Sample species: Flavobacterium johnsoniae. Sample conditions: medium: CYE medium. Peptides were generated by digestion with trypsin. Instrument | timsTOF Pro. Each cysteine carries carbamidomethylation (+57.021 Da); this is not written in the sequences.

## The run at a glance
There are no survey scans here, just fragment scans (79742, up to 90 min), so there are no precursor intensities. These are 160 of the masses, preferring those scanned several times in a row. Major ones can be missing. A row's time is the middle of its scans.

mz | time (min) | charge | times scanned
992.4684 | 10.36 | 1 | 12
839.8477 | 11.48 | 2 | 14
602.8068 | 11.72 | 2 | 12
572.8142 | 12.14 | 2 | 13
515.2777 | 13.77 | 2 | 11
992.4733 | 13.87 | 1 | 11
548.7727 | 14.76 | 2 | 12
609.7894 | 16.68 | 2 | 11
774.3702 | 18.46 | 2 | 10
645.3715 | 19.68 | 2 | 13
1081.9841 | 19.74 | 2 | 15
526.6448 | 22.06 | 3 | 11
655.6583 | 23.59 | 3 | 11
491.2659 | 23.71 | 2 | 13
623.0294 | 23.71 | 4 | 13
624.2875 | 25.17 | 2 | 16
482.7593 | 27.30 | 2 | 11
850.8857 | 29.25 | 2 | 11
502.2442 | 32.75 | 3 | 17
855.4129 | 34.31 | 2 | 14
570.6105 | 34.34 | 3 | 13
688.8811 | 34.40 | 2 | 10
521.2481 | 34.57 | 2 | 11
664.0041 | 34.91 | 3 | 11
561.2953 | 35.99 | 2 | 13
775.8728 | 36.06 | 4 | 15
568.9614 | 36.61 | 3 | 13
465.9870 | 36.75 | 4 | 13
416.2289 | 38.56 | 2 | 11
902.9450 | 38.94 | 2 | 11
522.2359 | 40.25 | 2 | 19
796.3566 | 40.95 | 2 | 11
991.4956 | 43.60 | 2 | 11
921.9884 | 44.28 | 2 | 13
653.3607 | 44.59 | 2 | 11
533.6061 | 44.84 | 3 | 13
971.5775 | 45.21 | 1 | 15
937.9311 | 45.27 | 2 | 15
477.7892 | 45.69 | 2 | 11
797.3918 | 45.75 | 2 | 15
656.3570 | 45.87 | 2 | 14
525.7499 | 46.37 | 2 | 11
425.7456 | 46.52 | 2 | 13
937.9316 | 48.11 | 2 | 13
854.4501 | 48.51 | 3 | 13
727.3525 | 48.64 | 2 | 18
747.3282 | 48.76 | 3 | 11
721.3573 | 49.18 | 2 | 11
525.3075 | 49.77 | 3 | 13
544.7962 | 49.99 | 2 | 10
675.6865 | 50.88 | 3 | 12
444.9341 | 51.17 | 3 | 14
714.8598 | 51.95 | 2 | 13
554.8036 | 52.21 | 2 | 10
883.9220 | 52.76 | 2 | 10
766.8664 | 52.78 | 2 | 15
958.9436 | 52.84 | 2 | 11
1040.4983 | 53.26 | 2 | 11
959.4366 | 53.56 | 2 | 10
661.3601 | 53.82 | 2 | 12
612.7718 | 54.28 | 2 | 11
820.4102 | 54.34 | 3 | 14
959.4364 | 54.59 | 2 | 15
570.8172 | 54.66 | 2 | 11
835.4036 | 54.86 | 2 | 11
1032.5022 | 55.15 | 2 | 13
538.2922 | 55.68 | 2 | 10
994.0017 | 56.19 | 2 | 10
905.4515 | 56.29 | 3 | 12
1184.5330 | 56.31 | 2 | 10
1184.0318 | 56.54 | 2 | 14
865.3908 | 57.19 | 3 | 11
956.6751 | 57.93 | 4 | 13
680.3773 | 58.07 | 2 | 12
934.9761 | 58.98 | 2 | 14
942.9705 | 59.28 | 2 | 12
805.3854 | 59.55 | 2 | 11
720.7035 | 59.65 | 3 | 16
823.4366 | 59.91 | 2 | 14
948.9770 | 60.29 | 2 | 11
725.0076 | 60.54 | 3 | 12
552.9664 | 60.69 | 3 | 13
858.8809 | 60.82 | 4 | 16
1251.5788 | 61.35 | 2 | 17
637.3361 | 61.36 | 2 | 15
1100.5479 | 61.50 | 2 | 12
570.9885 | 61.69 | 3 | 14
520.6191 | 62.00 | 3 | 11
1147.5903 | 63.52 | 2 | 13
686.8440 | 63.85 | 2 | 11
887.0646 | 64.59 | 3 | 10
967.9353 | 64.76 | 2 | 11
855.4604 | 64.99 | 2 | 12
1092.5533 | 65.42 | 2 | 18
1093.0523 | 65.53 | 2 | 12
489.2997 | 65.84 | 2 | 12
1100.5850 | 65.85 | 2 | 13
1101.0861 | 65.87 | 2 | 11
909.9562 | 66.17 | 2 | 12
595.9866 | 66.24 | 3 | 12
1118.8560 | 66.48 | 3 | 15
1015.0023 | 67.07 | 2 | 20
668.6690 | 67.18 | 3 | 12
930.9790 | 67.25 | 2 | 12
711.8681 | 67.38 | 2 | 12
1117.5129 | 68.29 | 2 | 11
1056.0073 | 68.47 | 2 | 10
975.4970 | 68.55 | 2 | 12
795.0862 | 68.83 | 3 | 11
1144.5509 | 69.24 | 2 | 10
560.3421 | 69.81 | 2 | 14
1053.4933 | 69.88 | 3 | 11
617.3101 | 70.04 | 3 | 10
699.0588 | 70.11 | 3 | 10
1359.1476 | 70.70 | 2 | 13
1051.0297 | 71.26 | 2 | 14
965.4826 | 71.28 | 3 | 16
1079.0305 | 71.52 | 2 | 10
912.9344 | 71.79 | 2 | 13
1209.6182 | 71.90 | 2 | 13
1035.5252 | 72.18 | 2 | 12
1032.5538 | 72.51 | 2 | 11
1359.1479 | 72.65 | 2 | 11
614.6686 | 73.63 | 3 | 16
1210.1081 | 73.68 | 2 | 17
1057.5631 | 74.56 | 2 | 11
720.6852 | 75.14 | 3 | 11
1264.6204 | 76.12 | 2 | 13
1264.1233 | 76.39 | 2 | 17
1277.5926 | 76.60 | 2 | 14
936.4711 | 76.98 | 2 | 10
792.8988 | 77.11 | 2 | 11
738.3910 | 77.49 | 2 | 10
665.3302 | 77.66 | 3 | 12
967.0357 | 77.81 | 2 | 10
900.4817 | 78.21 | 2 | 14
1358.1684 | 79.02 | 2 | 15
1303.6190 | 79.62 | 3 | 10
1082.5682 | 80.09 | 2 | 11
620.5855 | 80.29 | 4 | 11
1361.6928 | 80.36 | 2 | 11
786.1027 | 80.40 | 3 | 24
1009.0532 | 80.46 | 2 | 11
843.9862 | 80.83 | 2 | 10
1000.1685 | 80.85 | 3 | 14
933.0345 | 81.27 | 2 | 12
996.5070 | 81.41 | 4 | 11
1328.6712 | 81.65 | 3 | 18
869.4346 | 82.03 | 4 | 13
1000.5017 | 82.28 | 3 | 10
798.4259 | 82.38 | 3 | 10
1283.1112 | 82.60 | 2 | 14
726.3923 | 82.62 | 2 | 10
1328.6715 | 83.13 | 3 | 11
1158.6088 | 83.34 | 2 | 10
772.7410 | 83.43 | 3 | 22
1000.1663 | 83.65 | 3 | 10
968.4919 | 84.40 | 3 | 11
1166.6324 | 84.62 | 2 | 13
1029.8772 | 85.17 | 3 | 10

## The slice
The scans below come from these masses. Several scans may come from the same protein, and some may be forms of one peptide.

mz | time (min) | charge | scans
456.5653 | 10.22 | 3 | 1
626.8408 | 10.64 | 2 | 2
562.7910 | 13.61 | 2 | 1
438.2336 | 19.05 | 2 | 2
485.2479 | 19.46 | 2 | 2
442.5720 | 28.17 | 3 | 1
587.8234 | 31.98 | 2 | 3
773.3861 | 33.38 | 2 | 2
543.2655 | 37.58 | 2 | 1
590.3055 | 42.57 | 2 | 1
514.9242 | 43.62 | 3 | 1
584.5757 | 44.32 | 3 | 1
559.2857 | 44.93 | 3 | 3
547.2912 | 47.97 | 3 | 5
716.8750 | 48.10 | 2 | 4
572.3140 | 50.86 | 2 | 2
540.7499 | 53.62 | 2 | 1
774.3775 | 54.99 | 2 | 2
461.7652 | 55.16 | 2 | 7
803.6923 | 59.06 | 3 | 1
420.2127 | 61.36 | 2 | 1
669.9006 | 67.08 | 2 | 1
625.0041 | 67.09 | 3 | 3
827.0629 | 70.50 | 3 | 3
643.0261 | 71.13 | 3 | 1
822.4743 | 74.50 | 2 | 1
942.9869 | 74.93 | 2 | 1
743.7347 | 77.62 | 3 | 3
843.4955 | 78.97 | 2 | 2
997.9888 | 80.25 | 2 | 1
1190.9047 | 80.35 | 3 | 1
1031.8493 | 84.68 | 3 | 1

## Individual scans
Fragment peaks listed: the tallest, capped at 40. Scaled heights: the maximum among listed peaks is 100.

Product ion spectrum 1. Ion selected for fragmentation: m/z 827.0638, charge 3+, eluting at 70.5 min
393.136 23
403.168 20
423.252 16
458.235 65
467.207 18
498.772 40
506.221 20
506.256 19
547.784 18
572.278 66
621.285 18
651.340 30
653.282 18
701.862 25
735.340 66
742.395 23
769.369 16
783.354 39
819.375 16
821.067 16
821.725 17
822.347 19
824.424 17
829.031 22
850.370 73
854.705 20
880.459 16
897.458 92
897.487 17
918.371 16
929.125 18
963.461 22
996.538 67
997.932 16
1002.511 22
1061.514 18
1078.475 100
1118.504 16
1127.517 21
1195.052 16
Fragment assignments: 458.235 y4 | 506.221 int. NYDL | 572.278 y5 | 621.285 y10²⁺ | 735.340 y6 | 783.354 y13-NH3²⁺ | 821.067 prec-H2O³⁺ | 850.370 y7 | 897.458 b9 | 963.461 y8 | 996.538 b10 | 1078.475 y9 | 1118.504 y20-NH3²⁺
Candidates, best first: {"LLEINDGAAVQNYDLDYNPDAR": 0.90}
Source protein: Hypothetical lipoprotein (Fjoh_2891, A5FFW4)

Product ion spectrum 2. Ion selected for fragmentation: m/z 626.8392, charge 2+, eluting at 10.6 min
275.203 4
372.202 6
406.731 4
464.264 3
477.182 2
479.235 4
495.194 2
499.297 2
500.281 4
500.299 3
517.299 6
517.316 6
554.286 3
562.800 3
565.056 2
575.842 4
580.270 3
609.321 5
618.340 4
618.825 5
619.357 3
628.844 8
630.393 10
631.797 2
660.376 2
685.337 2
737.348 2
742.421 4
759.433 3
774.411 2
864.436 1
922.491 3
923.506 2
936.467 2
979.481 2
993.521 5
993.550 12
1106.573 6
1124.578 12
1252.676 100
Fragment assignments: 275.203 y2 | 495.194 int. MAYE | 499.297 y4-H2O | 500.281 y4-NH3 | 517.316 y4 | 554.286 y9-NH3²⁺ | 562.800 y9²⁺ | 630.393 y5 | 742.421 y6-NH3 | 759.433 y6 | 864.436 b7 | 922.491 y7 | 993.550 y8 | 1106.573 b9 | 1124.578 y9 | 1252.676 prec
Candidates, best first: {"KMAYEIQNKK": 0.99}
Source protein: Small ribosomal subunit protein bS6 (rpsF, A5FE77)

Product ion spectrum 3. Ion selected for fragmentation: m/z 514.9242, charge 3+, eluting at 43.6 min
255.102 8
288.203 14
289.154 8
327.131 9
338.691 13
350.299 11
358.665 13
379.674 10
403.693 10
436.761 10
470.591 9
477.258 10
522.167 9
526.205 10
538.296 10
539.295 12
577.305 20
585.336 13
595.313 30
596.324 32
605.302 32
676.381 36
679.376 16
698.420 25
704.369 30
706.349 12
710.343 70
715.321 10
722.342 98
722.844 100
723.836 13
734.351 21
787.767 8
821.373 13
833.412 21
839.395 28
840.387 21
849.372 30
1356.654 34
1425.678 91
Fragment assignments: 288.203 y2 | 289.154 y5-H2O²⁺ | 538.296 y4 | 577.305 y5-H2O | 595.313 y5 | 605.302 b5 | 704.369 b6 | 710.343 y6 | 722.342 y12²⁺ | 722.844 y12²⁺ 13C | 821.373 y7-H2O | 833.412 b7 | 1356.654 y11 | 1425.678 y12-H2O
Candidates, best first: {"VSDRFVEDGSYLR": 0.99}
Source protein: TonB-linked outer membrane protein, SusC/RagA family (SAMN05444388_1266, A0A1M5W982)

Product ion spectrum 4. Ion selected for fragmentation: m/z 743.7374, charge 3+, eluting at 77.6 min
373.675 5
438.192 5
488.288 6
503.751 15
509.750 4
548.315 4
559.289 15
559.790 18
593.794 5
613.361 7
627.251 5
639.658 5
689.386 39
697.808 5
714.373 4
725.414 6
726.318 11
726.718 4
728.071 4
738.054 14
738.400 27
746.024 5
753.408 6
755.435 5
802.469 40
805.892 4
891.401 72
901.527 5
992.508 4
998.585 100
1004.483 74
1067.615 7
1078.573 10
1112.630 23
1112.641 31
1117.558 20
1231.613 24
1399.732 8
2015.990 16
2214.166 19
Fragment assignments: 488.288 int. FILN | 548.315 y10-NH3²⁺ | 559.289 b9²⁺ | 559.790 b9²⁺ 13C | 613.361 y11²⁺ | 627.251 b5-H2O | 689.386 y6 | 714.373 b12²⁺ | 726.318 b6-H2O | 738.054 prec-NH3³⁺ | 802.469 y7 | 891.401 b7 | 901.527 y8 | 992.508 b17²⁺ | 998.585 y9 | 1004.483 b8 | 1112.630 y10 | 1117.558 b9 | 1231.613 b10
Candidates, best first: {"NHYETVFILNPVLSEVQVK": 0.90}
Source protein: Small ribosomal subunit protein bS6 (rpsF, A5FE77)

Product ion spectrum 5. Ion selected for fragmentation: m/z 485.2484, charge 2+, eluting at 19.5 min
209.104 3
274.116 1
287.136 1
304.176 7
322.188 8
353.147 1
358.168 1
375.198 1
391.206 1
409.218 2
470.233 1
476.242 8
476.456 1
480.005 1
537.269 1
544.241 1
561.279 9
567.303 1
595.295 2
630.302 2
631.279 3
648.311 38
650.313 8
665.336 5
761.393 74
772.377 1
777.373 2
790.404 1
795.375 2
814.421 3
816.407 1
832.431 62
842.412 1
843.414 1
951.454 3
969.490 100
Fragment assignments: 209.104 b2 | 274.116 int. SW | 287.136 y2-NH3 | 304.176 b3-H2O | 322.188 b3 | 358.168 y3-NH3 | 375.198 y3 | 391.206 b4-H2O | 409.218 b4 | 476.242 prec-H2O²⁺ | 544.241 y4-NH3 | 561.279 y4 | 567.303 a5 | 595.295 b5 | 630.302 y5-H2O | 631.279 y5-NH3 | 648.311 y5 | 761.393 y6 | 777.373 b7-H2O | 795.375 b7 | 814.421 y7-H2O | 832.431 y7 | 969.490 prec
Candidates, best first: {"HAISWAER": 0.99}
Source protein: Small ribosomal subunit protein bS6 (rpsF, A5FE77)

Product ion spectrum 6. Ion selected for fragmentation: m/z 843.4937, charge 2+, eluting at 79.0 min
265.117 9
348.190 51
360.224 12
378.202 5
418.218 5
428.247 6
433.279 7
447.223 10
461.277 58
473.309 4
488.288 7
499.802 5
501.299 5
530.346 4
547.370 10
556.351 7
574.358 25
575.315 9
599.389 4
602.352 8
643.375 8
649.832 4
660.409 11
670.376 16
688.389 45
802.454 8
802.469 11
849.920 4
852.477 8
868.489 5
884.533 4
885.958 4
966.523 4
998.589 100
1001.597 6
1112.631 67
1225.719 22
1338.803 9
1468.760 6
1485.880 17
Against scan 4, the neutral mass is about 543.22 Da lighter. Shared peaks include that scan's y7, y9 and y10. Moved by the same mass: scan 4's b7 to 348.190 (b3 here), b8 to 461.277 (b4 here).
Fragment assignments: 348.190 b3 | 433.279 a4 | 461.277 b4 | 473.309 y4 | 488.288 int. FILN | 499.802 y9²⁺ | 556.351 b5-H2O | 574.358 b5 | 602.352 y5 | 802.469 y7 | 884.533 b8 | 998.589 y9 | 1112.631 y10 | 1225.719 y11 | 1338.803 y12 | 1485.880 y13
Candidates, best first: {"TVFILNPVLSEVQVK": 0.99}
Source protein: Small ribosomal subunit protein bS6 (rpsF, A5FE77)

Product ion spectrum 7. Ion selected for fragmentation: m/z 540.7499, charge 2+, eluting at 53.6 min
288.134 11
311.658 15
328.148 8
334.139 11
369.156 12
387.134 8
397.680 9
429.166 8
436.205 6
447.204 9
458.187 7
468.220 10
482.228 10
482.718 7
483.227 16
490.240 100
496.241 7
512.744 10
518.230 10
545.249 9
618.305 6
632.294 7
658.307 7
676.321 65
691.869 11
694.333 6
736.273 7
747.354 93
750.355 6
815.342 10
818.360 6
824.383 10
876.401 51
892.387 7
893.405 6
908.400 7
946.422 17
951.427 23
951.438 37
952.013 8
Fragment assignments: none made
Candidates, best first: no peptide assigned

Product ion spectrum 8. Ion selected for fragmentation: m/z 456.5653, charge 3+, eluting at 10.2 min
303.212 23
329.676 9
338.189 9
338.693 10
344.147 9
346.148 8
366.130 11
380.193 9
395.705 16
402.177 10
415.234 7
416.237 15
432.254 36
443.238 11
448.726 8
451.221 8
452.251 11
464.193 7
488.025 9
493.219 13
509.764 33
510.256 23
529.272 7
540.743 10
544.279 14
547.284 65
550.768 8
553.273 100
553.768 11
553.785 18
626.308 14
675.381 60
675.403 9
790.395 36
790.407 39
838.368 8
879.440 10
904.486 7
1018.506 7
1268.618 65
Fragment assignments: 303.212 y2 | 329.676 y5-NH3²⁺ | 338.189 y5²⁺ | 344.147 int. DLD | 366.130 int. YSD | 395.705 y6²⁺ | 415.234 y3-NH3 | 432.254 y3 | 443.238 y7-H2O²⁺ | 452.251 y7²⁺ | 509.764 y8²⁺ | 529.272 y4-H2O | 544.279 y9-H2O²⁺ | 547.284 y4 | 553.273 y9²⁺ | 626.308 y10-NH3²⁺ | 675.381 y5 | 790.407 y6 | 1018.506 y8 | 1268.618 y10
Candidates, best first: {"VYSDLDKDEKR": 0.99}
Source protein: Phospholipid/cholesterol/gamma-HCH transport system ATP-binding protein (SAMN05444388_103436, A0A1M5LER4)

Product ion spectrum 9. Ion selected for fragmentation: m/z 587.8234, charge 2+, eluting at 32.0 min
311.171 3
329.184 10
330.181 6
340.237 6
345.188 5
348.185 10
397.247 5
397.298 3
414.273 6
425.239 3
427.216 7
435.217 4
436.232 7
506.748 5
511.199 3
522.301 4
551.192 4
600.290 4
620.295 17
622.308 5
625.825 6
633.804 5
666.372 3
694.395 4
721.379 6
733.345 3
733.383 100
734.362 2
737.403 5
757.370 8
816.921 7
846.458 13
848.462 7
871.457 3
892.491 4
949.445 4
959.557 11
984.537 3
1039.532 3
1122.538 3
Fragment assignments: 311.171 b3-H2O | 329.184 b3 | 330.181 y4-H2O | 348.185 y4 | 425.239 b4-NH3 | 435.217 y5 | 620.295 y7 | 733.383 y8 | 846.458 y9 | 959.557 y10
Candidates, best first: {"TNLIIGQSGSGK": 0.99}
Source protein: Phospholipid/cholesterol/gamma-HCH transport system ATP-binding protein (SAMN05444388_103436, A0A1M5LER4)

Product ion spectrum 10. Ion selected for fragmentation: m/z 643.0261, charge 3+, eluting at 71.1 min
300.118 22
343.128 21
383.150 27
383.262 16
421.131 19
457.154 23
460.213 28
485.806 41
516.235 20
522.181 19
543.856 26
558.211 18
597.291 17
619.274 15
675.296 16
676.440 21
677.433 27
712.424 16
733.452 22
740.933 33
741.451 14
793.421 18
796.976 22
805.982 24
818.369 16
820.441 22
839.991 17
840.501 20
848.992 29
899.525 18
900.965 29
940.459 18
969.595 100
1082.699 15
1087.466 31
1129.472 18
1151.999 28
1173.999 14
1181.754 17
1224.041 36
Fragment assignments: 300.118 b3-H2O | 558.211 b5-H2O | 676.440 y12²⁺ | 796.976 y14-NH3²⁺ | 839.991 y15-H2O²⁺ | 848.992 y15²⁺ | 899.525 y16²⁺ | 940.459 b9-H2O | 969.595 y8 | 1082.699 y9 | 1181.754 y10
Candidates, best first: {"ETSEEIGVLPEKIEIIK": 0.90}
Source protein: NUDIX hydrolase (Fjoh_2393, A5FH97)

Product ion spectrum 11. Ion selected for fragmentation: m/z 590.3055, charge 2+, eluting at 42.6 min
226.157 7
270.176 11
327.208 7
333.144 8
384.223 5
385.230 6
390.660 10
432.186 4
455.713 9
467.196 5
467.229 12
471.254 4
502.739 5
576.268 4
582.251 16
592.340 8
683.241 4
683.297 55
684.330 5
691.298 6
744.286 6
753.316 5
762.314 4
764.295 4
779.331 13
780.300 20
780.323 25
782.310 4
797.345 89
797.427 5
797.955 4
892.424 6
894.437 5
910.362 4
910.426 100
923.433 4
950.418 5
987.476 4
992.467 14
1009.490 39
Fragment assignments: 333.144 y5-H2O²⁺ | 390.660 y6-NH3²⁺ | 455.713 y7²⁺ | 467.229 y3 | 582.251 y4 | 683.297 y5 | 779.331 y6-H2O | 780.323 y6-NH3 | 797.345 y6 | 892.424 y7-H2O | 910.426 y7 | 987.476 b9-H2O | 992.467 y8-NH3 | 1009.490 y8
Candidates, best first: {"GIVLNTDYER": 0.99}
Source protein: TonB-linked outer membrane protein, SusC/RagA family (SAMN05444388_1266, A0A1M5W982)

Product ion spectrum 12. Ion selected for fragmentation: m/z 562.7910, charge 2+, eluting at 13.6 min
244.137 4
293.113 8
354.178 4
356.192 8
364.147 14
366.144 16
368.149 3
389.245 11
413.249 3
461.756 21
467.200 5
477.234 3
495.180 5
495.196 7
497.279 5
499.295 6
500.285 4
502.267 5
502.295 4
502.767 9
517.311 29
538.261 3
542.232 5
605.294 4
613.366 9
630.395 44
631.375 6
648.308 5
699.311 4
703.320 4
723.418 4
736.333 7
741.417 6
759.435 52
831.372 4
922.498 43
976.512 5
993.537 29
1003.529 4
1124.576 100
Against scan 2, the neutral mass is about 128.10 Da lighter. Recurring here: scan 2's y4, y5, y6, y7 and y8. Shifted by that mass: scan 2's b7 to 736.333 (b6 here).
Fragment assignments: 293.113 int. YE | 356.192 int. IQN | 366.144 b3 | 389.245 y3 | 461.756 y7²⁺ | 467.200 a4 | 477.234 int. AYEI | 495.196 b4 | 497.279 y8²⁺ | 500.285 y4-NH3 | 517.311 y4 | 613.366 y5-NH3 | 630.395 y5 | 736.333 b6 | 741.417 y6-H2O | 759.435 y6 | 922.498 y7 | 976.512 y8-NH3 | 993.537 y8 | 1124.576 prec
Candidates, best first: {"MAYEIQNKK": 0.99}
Source protein: Small ribosomal subunit protein bS6 (rpsF, A5FE77)

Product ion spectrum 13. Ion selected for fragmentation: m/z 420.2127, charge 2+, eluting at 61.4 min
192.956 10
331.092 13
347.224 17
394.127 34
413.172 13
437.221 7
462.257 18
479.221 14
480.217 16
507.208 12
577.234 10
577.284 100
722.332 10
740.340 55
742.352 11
Fragment assignments: 577.284 y5 | 722.332 y6-H2O | 740.340 y6
Candidates, best first: {"VYSDLDK": 0.90}
Source protein: Phospholipid/cholesterol/gamma-HCH transport system ATP-binding protein (SAMN05444388_103436, A0A1M5LER4)

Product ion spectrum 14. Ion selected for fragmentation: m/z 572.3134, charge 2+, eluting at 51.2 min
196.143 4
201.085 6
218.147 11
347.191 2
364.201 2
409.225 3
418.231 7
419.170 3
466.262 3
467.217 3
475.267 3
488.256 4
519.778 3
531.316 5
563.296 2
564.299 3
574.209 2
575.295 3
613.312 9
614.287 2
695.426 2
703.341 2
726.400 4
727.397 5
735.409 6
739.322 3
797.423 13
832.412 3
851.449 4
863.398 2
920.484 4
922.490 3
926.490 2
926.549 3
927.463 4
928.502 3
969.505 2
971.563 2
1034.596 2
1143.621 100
Fragment assignments: none made
Candidates, best first: unidentified

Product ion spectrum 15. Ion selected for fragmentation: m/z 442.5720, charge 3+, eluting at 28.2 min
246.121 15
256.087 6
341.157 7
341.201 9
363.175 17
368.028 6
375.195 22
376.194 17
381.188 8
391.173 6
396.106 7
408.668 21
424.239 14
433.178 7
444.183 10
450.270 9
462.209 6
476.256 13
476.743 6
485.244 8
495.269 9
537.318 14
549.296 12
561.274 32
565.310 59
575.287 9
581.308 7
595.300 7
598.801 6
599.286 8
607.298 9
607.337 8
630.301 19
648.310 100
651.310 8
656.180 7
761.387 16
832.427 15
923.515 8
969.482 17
Against scan 5, this peptide measures about 356.21 Da heavier. The peaks in common include that scan's y3, y4, y5, y6 and y7. Shifted by that mass: scan 5's b2 to 565.310 (b5 here).
Fragment assignments: 375.195 y3 | 381.188 int. DKH | 476.256 b8²⁺ | 485.244 y8²⁺ | 549.296 y9²⁺ | 561.274 y4 | 565.310 b5 | 630.301 y5-H2O | 648.310 y5 | 761.387 y6 | 832.427 y7 | 969.482 y8
Candidates, best first: {"LDKHAISWAER": 0.99}
Source protein: Small ribosomal subunit protein bS6 (rpsF, A5FE77)

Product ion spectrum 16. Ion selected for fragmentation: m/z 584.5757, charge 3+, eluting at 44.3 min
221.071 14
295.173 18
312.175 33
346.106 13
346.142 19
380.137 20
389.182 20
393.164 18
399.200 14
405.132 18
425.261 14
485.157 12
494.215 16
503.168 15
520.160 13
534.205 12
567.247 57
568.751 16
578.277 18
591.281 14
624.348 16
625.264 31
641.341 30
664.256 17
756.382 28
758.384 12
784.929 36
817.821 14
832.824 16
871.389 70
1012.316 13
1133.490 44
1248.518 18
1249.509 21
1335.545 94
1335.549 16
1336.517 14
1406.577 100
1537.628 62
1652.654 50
Fragment assignments: 312.175 y2 | 346.142 b3 | 425.261 y3 | 567.247 y9²⁺ | 641.341 y5 | 817.821 y14-H2O²⁺ | 871.389 y7 | 1133.490 y9 | 1248.518 y10 | 1335.545 y11 | 1406.577 y12 | 1537.628 y13 | 1652.654 y14
Candidates, best first: {"VDMASDFDDDTDIHR": 0.99}
Source protein: Hypothetical lipoprotein (Fjoh_2891, A5FFW4)

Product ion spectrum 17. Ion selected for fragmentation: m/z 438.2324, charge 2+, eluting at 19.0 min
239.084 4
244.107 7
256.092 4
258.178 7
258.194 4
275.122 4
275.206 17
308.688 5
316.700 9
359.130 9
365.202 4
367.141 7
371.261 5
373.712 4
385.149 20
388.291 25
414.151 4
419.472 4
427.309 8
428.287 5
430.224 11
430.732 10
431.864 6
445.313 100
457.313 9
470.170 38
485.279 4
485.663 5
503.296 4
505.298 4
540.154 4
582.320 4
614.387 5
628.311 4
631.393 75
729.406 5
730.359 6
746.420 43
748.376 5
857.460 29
Fragment assignments: 244.107 int. WG | 258.178 y2-NH3 | 275.206 y2 | 365.202 y6-NH3²⁺ | 371.261 y3-NH3 | 373.712 y6²⁺ | 388.291 y3 | 428.287 y4-NH3 | 445.313 y4 | 470.170 b4-H2O | 631.393 y5 | 746.420 y6
Candidates, best first: {"EDWGLKK": 0.99}
Source protein: Small ribosomal subunit protein bS6 (rpsF, A5FE77)

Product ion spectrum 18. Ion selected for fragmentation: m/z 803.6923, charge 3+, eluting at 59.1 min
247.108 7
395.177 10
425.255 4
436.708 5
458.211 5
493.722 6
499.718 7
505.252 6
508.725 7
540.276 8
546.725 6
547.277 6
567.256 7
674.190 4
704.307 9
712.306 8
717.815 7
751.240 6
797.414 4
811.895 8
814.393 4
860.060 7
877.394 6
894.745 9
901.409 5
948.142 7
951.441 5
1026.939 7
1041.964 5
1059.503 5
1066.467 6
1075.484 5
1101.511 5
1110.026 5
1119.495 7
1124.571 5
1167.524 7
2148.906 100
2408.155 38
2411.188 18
Fragment assignments: 425.255 y3 | 567.256 y9²⁺ | 1066.467 y19-NH3²⁺ | 2148.906 y19
Candidates, best first: {"FLPDGKVDMASDFDDDTDIHR": 0.60, "anything else": 0.40}
Source protein: Hypothetical lipoprotein (Fjoh_2891, A5FFW4), if the peptide is right

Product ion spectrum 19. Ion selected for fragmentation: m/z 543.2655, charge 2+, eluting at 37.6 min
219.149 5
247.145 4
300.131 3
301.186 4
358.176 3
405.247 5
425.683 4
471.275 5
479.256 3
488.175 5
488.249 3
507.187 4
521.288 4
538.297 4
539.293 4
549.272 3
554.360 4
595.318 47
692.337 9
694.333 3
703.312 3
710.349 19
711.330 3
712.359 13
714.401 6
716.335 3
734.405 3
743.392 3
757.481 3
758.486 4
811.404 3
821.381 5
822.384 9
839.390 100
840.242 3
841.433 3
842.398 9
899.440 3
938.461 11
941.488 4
Compared with scan 3, the neutral mass is about 457.23 Da lighter. The peaks in common include scan 3's y4, y5 and y6.
Fragment assignments: 219.149 a2 | 247.145 b2 | 358.176 b3-H2O | 538.297 y4 | 595.318 y5 | 692.337 y6-H2O | 710.349 y6 | 821.381 y7-H2O | 839.390 y7 | 938.461 y8
Candidates, best first: {"FVEDGSYLR": 0.99}
Source protein: TonB-linked outer membrane protein, SusC/RagA family (SAMN05444388_1266, A0A1M5W982)

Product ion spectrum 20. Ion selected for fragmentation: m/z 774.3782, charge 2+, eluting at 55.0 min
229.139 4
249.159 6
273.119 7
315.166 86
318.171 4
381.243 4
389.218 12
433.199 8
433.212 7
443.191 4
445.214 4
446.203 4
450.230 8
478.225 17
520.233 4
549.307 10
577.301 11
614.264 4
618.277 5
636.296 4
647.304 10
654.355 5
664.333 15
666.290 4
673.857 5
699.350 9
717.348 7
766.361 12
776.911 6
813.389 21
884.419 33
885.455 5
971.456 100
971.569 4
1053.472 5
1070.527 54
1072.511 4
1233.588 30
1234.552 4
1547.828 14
Fragment assignments: 273.119 int. SAN | 315.166 b3 | 389.218 y3 | 478.225 b4 | 549.307 a5 | 577.301 b5 | 647.304 b6-NH3 | 664.333 b6 | 699.350 y5 | 717.348 b7-H2O | 813.389 y6 | 884.419 y7 | 971.456 y8 | 1070.527 y9 | 1233.588 y10
Candidates, best first: {"SNIYVSANYFNQK": 0.99}
Source protein: TonB-linked outer membrane protein, SusC/RagA family (SAMN05444388_1266, A0A1M5W982)

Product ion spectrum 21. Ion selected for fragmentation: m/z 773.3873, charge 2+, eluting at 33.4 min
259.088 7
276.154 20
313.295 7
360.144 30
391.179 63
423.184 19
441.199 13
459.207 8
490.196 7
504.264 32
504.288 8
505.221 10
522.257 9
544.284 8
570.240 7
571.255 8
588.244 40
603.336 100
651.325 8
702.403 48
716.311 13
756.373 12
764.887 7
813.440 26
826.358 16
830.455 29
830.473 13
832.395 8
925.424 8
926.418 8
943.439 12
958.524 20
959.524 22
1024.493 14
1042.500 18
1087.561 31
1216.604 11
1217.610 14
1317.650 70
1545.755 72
Fragment assignments: 276.154 y2 | 391.179 y3 | 441.199 b4-H2O | 459.207 b4 | 504.264 y4 | 544.284 y9²⁺ | 570.240 b5-H2O | 588.244 b5 | 603.336 y5 | 702.403 y6 | 716.311 b6 | 764.887 prec-NH3²⁺ | 813.440 y7-NH3 | 826.358 b7-H2O | 830.455 y7 | 925.424 b8-H2O | 926.418 b8-NH3 | 943.439 b8 | 958.524 y8 | 959.524 y8 13C | 1024.493 b9-H2O | 1042.500 b9 | 1087.561 y9 | 1216.604 y10 | 1217.610 y10 13C | 1317.650 y11 | 1545.755 prec
Candidates, best first: {"EVTEEQQVVIDEK": 0.99}
Source protein: Tetratricopeptide TPR_2 repeat protein (Fjoh_0213, A5FNH4)

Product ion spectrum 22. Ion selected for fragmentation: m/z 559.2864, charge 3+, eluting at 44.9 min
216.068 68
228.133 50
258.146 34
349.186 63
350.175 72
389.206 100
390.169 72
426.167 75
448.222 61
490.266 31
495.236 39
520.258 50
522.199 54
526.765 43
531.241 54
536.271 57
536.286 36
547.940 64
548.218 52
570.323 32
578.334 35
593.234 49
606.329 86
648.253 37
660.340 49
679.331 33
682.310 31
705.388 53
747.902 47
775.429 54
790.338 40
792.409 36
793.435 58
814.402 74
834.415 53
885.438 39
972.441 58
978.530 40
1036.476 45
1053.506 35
Fragment assignments: 258.146 y2-NH3 | 350.175 y5²⁺ | 526.765 y9-H2O²⁺ | 536.286 y4 | 578.334 a5 | 606.329 b5 | 682.310 y5-NH3 | 705.388 b6 | 1053.506 y9-NH3
Candidates, best first: {"KSNIYVSANYFNQK": 0.90}
Source protein: TonB-linked outer membrane protein, SusC/RagA family (SAMN05444388_1266, A0A1M5W982)

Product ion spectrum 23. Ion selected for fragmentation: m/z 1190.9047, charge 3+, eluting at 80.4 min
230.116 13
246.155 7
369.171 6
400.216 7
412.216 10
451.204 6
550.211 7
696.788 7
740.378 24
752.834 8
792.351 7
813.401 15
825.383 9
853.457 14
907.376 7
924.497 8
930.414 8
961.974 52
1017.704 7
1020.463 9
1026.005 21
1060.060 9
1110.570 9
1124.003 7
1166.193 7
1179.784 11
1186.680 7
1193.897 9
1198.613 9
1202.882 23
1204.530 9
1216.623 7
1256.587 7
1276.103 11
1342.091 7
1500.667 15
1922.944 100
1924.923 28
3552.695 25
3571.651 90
Fragment assignments: 230.116 int. TQ | 246.155 y2 | 400.216 int. GTLQ | 412.216 int. PTVGG | 550.211 b5 | 740.378 y6 | 813.401 y15²⁺ | 853.457 y7 | 907.376 b8 | 924.497 y8 | 961.974 y18²⁺ | 1020.463 b9 | 1026.005 y19²⁺ | 1110.570 y9 | 1276.103 y24²⁺ | 1922.944 y18
Candidates, best first: {"FASDETQQIDNGTLQPTVGGNASEWAIMSYLAR": 0.90}
Source protein: TonB-linked outer membrane protein, SusC/RagA family (SAMN05444388_1266, A0A1M5W982)

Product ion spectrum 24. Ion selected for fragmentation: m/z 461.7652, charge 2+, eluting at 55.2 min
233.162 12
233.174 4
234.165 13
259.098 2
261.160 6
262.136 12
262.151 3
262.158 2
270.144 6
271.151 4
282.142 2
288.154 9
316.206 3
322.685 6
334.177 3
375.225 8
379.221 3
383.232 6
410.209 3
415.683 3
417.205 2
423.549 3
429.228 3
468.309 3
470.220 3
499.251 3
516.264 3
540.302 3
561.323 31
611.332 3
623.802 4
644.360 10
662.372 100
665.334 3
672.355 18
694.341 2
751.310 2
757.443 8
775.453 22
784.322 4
Fragment assignments: 233.162 a2 | 261.160 b2 | 262.136 y2 | 270.144 int. TVS-H2O | 288.154 int. TVS | 322.685 y6-H2O²⁺ | 375.225 y3 | 379.221 y7-H2O²⁺ | 561.323 y5 | 644.360 y6-H2O | 662.372 y6 | 757.443 y7-H2O | 775.453 y7
Candidates, best first: {"FLTVSLDK": 0.99}
Source protein: Small ribosomal subunit protein bS6 (rpsF, A5FE77)

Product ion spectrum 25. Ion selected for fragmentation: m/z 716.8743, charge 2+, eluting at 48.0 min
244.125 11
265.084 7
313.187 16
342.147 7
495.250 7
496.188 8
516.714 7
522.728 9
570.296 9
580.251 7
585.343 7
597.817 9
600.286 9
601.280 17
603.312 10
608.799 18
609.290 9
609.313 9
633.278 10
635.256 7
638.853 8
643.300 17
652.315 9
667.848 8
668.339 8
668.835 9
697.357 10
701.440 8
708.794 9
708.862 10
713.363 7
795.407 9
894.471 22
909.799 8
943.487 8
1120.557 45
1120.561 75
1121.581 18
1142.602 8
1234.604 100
Fragment assignments: 313.187 b3 | 608.799 y11-H2O²⁺ | 609.290 y11-NH3²⁺ | 795.407 b7 | 894.471 b8 | 1120.561 y10 | 1234.604 y11
Candidates, best first: {"VVNPEQQVSASFK": 0.90}
Source protein: DUF3127 domain-containing protein (SAMN05444388_101336, A0A1M5GB84)

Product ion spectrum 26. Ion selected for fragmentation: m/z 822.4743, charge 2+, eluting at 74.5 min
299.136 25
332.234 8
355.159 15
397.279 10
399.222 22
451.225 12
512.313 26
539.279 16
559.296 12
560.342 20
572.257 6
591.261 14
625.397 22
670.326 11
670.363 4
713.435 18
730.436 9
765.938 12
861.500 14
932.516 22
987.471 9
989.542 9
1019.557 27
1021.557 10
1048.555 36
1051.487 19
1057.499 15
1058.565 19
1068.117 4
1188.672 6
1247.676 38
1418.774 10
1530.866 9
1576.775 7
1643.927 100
Fragment assignments: 332.234 y3 | 397.279 b4 | 512.313 b5 | 560.342 y5 | 625.397 b6 | 765.938 y15²⁺ | 861.500 y8 | 932.516 y9 | 1019.557 y10 | 1247.676 y12 | 1530.866 y15
Candidates, best first: {"IIGLDISAGMLEVGKK": 0.99}
Source protein: Demethylmenaquinone methyltransferase (menG, A0A1M5GM39)

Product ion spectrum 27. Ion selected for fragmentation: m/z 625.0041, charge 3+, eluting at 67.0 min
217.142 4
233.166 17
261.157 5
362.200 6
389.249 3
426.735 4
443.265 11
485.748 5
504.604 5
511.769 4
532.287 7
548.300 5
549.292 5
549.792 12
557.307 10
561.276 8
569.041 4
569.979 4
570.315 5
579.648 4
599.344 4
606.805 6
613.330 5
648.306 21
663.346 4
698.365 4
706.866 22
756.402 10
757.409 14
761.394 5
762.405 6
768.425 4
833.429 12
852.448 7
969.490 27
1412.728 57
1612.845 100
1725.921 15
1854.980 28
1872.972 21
Compared with scan 15, the neutral mass is about 547.30 Da heavier. Recurring here: scan 15's y4, y5, y6, y8 and y9²⁺.
Fragment assignments: 233.166 a2 | 261.157 b2 | 443.265 b4-H2O | 504.604 y13³⁺ | 548.300 b5 | 549.292 y9²⁺ | 561.276 y4 | 606.805 y10²⁺ | 648.306 y5 | 663.346 y11²⁺ | 698.365 y12-NH3²⁺ | 706.866 y12²⁺ | 756.402 y13²⁺ | 761.394 y6 | 969.490 y8 | 1412.728 y12 | 1612.845 y14 | 1725.921 y15
Candidates, best first: {"FLTVSLDKHAISWAER": 0.99}
Source protein: Small ribosomal subunit protein bS6 (rpsF, A5FE77)

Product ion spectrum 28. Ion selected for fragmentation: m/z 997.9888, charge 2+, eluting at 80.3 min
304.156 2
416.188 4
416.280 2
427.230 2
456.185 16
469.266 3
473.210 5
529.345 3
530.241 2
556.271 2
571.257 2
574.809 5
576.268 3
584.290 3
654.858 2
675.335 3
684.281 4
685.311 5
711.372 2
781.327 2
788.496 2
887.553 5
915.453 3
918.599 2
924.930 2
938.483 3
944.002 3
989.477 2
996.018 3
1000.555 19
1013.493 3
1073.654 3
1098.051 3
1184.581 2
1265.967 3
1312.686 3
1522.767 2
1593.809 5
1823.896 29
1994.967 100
Fragment assignments: 416.188 b4 | 456.185 b5-NH3 | 473.210 b5 | 530.241 int. PFGPM | 684.281 b7-NH3 | 781.327 b8-NH3 | 989.477 prec-NH3²⁺ | 1013.493 y9 | 1184.581 b12 | 1522.767 y14 | 1823.896 y17 | 1994.967 prec
Candidates, best first: {"GNPFGPMPALMATAEYVTK": 0.90}
Source protein: Thymidine kinase (tdk, A5FME9)

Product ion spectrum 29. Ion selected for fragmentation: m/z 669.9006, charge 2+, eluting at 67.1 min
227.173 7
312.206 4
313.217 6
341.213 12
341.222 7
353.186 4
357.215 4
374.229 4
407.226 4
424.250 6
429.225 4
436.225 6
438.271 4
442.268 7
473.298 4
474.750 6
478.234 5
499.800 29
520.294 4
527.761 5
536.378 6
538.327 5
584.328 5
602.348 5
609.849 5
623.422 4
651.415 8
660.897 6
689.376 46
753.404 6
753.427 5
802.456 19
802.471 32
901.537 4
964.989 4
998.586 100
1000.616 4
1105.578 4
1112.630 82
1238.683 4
Against scan 6, this peptide measures about 347.19 Da lighter. Recurring here: scan 6's y5, y7, y9, y9²⁺ and y10. Shifted by that mass: that scan's b5 to 227.173 (b2 here).
Fragment assignments: 227.173 b2 | 341.222 b3 | 357.215 y3-NH3 | 438.271 b4 | 442.268 y8-H2O²⁺ | 499.800 y9²⁺ | 602.348 y5 | 660.897 prec-H2O²⁺ | 689.376 y6 | 802.471 y7 | 901.537 y8 | 998.586 y9 | 1112.630 y10
Candidates, best first: {"ILNPVLSEVQVK": 0.99}
Source protein: Small ribosomal subunit protein bS6 (rpsF, A5FE77)

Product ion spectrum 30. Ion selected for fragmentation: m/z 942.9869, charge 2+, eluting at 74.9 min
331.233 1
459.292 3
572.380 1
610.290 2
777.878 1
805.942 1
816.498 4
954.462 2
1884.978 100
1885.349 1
Fragment assignments: 331.233 y3 | 459.292 y5 | 572.380 y6 | 610.290 b5 | 777.878 b14²⁺ | 816.498 y8 | 954.462 b8 | 1884.978 prec
Candidates, best first: {"YLGEFKSEDMILGALAK": 0.90}
Source protein: Tetratricopeptide TPR_2 repeat protein (Fjoh_0213, A5FNH4)

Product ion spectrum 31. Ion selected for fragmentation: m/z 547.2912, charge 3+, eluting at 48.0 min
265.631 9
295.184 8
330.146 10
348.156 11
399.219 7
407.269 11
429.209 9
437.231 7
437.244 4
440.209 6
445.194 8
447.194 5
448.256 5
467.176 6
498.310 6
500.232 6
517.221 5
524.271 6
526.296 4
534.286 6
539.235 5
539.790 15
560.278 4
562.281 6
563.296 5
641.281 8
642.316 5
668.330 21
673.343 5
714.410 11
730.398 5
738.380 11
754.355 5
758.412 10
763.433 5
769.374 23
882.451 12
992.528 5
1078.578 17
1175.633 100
Fragment assignments: 348.156 b3-H2O | 407.269 int. PPVI | 445.194 int. ITDD | 539.790 y9²⁺ | 562.281 b5 | 668.330 y5 | 730.398 y13-NH3²⁺ | 738.380 b13-H2O²⁺ | 758.412 b7 | 769.374 y6 | 882.451 y7 | 1078.578 y9 | 1175.633 y10
Candidates, best first: {"YTTVPPVITDDYKK": 0.90}
Source protein: Hypothetical lipoprotein (Fjoh_2891, A5FFW4)

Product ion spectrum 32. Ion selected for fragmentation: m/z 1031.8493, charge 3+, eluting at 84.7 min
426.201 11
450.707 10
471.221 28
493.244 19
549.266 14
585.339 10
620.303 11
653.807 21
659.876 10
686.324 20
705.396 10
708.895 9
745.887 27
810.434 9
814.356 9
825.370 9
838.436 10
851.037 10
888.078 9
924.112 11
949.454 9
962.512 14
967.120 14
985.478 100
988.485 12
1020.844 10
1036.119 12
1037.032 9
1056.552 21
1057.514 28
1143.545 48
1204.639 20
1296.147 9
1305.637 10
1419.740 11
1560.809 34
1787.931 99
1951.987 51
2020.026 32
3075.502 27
Fragment assignments: 471.221 b5 | 493.244 y8²⁺ | 585.339 int. PQFVI | 653.807 y11²⁺ | 686.324 y5 | 985.478 y8 | 1143.545 y10 | 1305.637 b12 | 1560.809 b15 | 1787.931 b17 | 1951.987 y17 | 2020.026 b19-H2O
Candidates, best first: {"GIDGQPQFVISYIAANLYSAPTTSNYFR": 0.90}
Source protein: Hypothetical lipoprotein (Fjoh_2891, A5FFW4)

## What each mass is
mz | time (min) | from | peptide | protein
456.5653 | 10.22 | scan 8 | VYSDLDKDEKR | Phospholipid/cholesterol/gamma-HCH transport system ATP-binding protein (A0A1M5LER4)
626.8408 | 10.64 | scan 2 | KMAYEIQNKK | rpsF
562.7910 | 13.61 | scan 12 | MAYEIQNKK | rpsF
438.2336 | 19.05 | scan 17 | EDWGLKK | rpsF
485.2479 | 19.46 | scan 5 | HAISWAER | rpsF
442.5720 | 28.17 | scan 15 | LDKHAISWAER | rpsF
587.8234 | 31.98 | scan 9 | TNLIIGQSGSGK | Phospholipid/cholesterol/gamma-HCH transport system ATP-binding protein (A0A1M5LER4)
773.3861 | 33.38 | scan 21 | EVTEEQQVVIDEK | Tetratricopeptide TPR_2 repeat protein (A5FNH4)
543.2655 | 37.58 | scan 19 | FVEDGSYLR | TonB-linked outer membrane protein, SusC/RagA family (A0A1M5W982)
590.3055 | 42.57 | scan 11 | GIVLNTDYER | TonB-linked outer membrane protein, SusC/RagA family (A0A1M5W982)
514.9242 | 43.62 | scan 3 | VSDRFVEDGSYLR | TonB-linked outer membrane protein, SusC/RagA family (A0A1M5W982)
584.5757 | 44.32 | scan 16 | VDMASDFDDDTDIHR | Hypothetical lipoprotein (A5FFW4)
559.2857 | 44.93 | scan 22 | KSNIYVSANYFNQK | TonB-linked outer membrane protein, SusC/RagA family (A0A1M5W982)
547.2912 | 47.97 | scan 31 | YTTVPPVITDDYKK | Hypothetical lipoprotein (A5FFW4)
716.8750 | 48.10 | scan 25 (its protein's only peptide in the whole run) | VVNPEQQVSASFK | DUF3127 domain-containing protein (A0A1M5GB84) (rests on one peptide)
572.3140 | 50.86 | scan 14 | unknown | -
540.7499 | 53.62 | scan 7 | unknown | -
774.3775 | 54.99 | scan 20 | SNIYVSANYFNQK | TonB-linked outer membrane protein, SusC/RagA family (A0A1M5W982)
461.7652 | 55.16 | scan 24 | FLTVSLDK | rpsF
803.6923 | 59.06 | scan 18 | FLPDGKVDMASDFDDDTDIHR (uncertain) | Hypothetical lipoprotein (A5FFW4), if the peptide is right
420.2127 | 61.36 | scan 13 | VYSDLDK | Phospholipid/cholesterol/gamma-HCH transport system ATP-binding protein (A0A1M5LER4)
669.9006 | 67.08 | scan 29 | ILNPVLSEVQVK | rpsF
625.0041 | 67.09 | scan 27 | FLTVSLDKHAISWAER | rpsF
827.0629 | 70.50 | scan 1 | LLEINDGAAVQNYDLDYNPDAR | Hypothetical lipoprotein (A5FFW4)
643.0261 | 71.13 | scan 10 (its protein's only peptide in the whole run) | ETSEEIGVLPEKIEIIK | NUDIX hydrolase (A5FH97) (rests on one peptide)
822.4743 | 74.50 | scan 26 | IIGLDISAGMLEVGKK | menG
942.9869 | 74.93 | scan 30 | YLGEFKSEDMILGALAK | Tetratricopeptide TPR_2 repeat protein (A5FNH4)
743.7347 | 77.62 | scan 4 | NHYETVFILNPVLSEVQVK | rpsF
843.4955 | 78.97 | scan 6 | TVFILNPVLSEVQVK | rpsF
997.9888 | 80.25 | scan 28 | GNPFGPMPALMATAEYVTK | tdk
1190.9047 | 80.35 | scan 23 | FASDETQQIDNGTLQPTVGGNASEWAIMSYLAR | TonB-linked outer membrane protein, SusC/RagA family (A0A1M5W982)
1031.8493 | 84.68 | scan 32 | GIDGQPQFVISYIAANLYSAPTTSNYFR | Hypothetical lipoprotein (A5FFW4)

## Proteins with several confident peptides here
- Scans 1, 16, 31 and 32: 4 peptides of Hypothetical lipoprotein (Fjoh_2891, A5FFW4). These scans cover residues 83-97, 198-219 and 284-325 of its 447 residues. Scan 18 may belong here too.
- Scans 2, 4, 5, 6, 12, 15, 17, 24, 27 and 29: 10 peptides of Small ribosomal subunit protein bS6 (rpsF, A5FE77). These scans cover residues 2-20, 41-56 and 88-103 of its 113 residues.
- Scans 3, 11, 19, 20, 22 and 23: 6 peptides of TonB-linked outer membrane protein, SusC/RagA family (SAMN05444388_1266, A0A1M5W982). These scans cover residues 338-361, 545-577 and 943-955 of its 1023 residues.
- Scans 8, 9 and 13: 3 peptides of Phospholipid/cholesterol/gamma-HCH transport system ATP-binding protein (SAMN05444388_103436, A0A1M5LER4). These scans cover residues 29-40 and 64-74 of its 254 residues.
- Scans 21 and 30: 2 peptides of Tetratricopeptide TPR_2 repeat protein (Fjoh_0213, A5FNH4). These scans cover residues 19-31 and 162-178 of its 259 residues.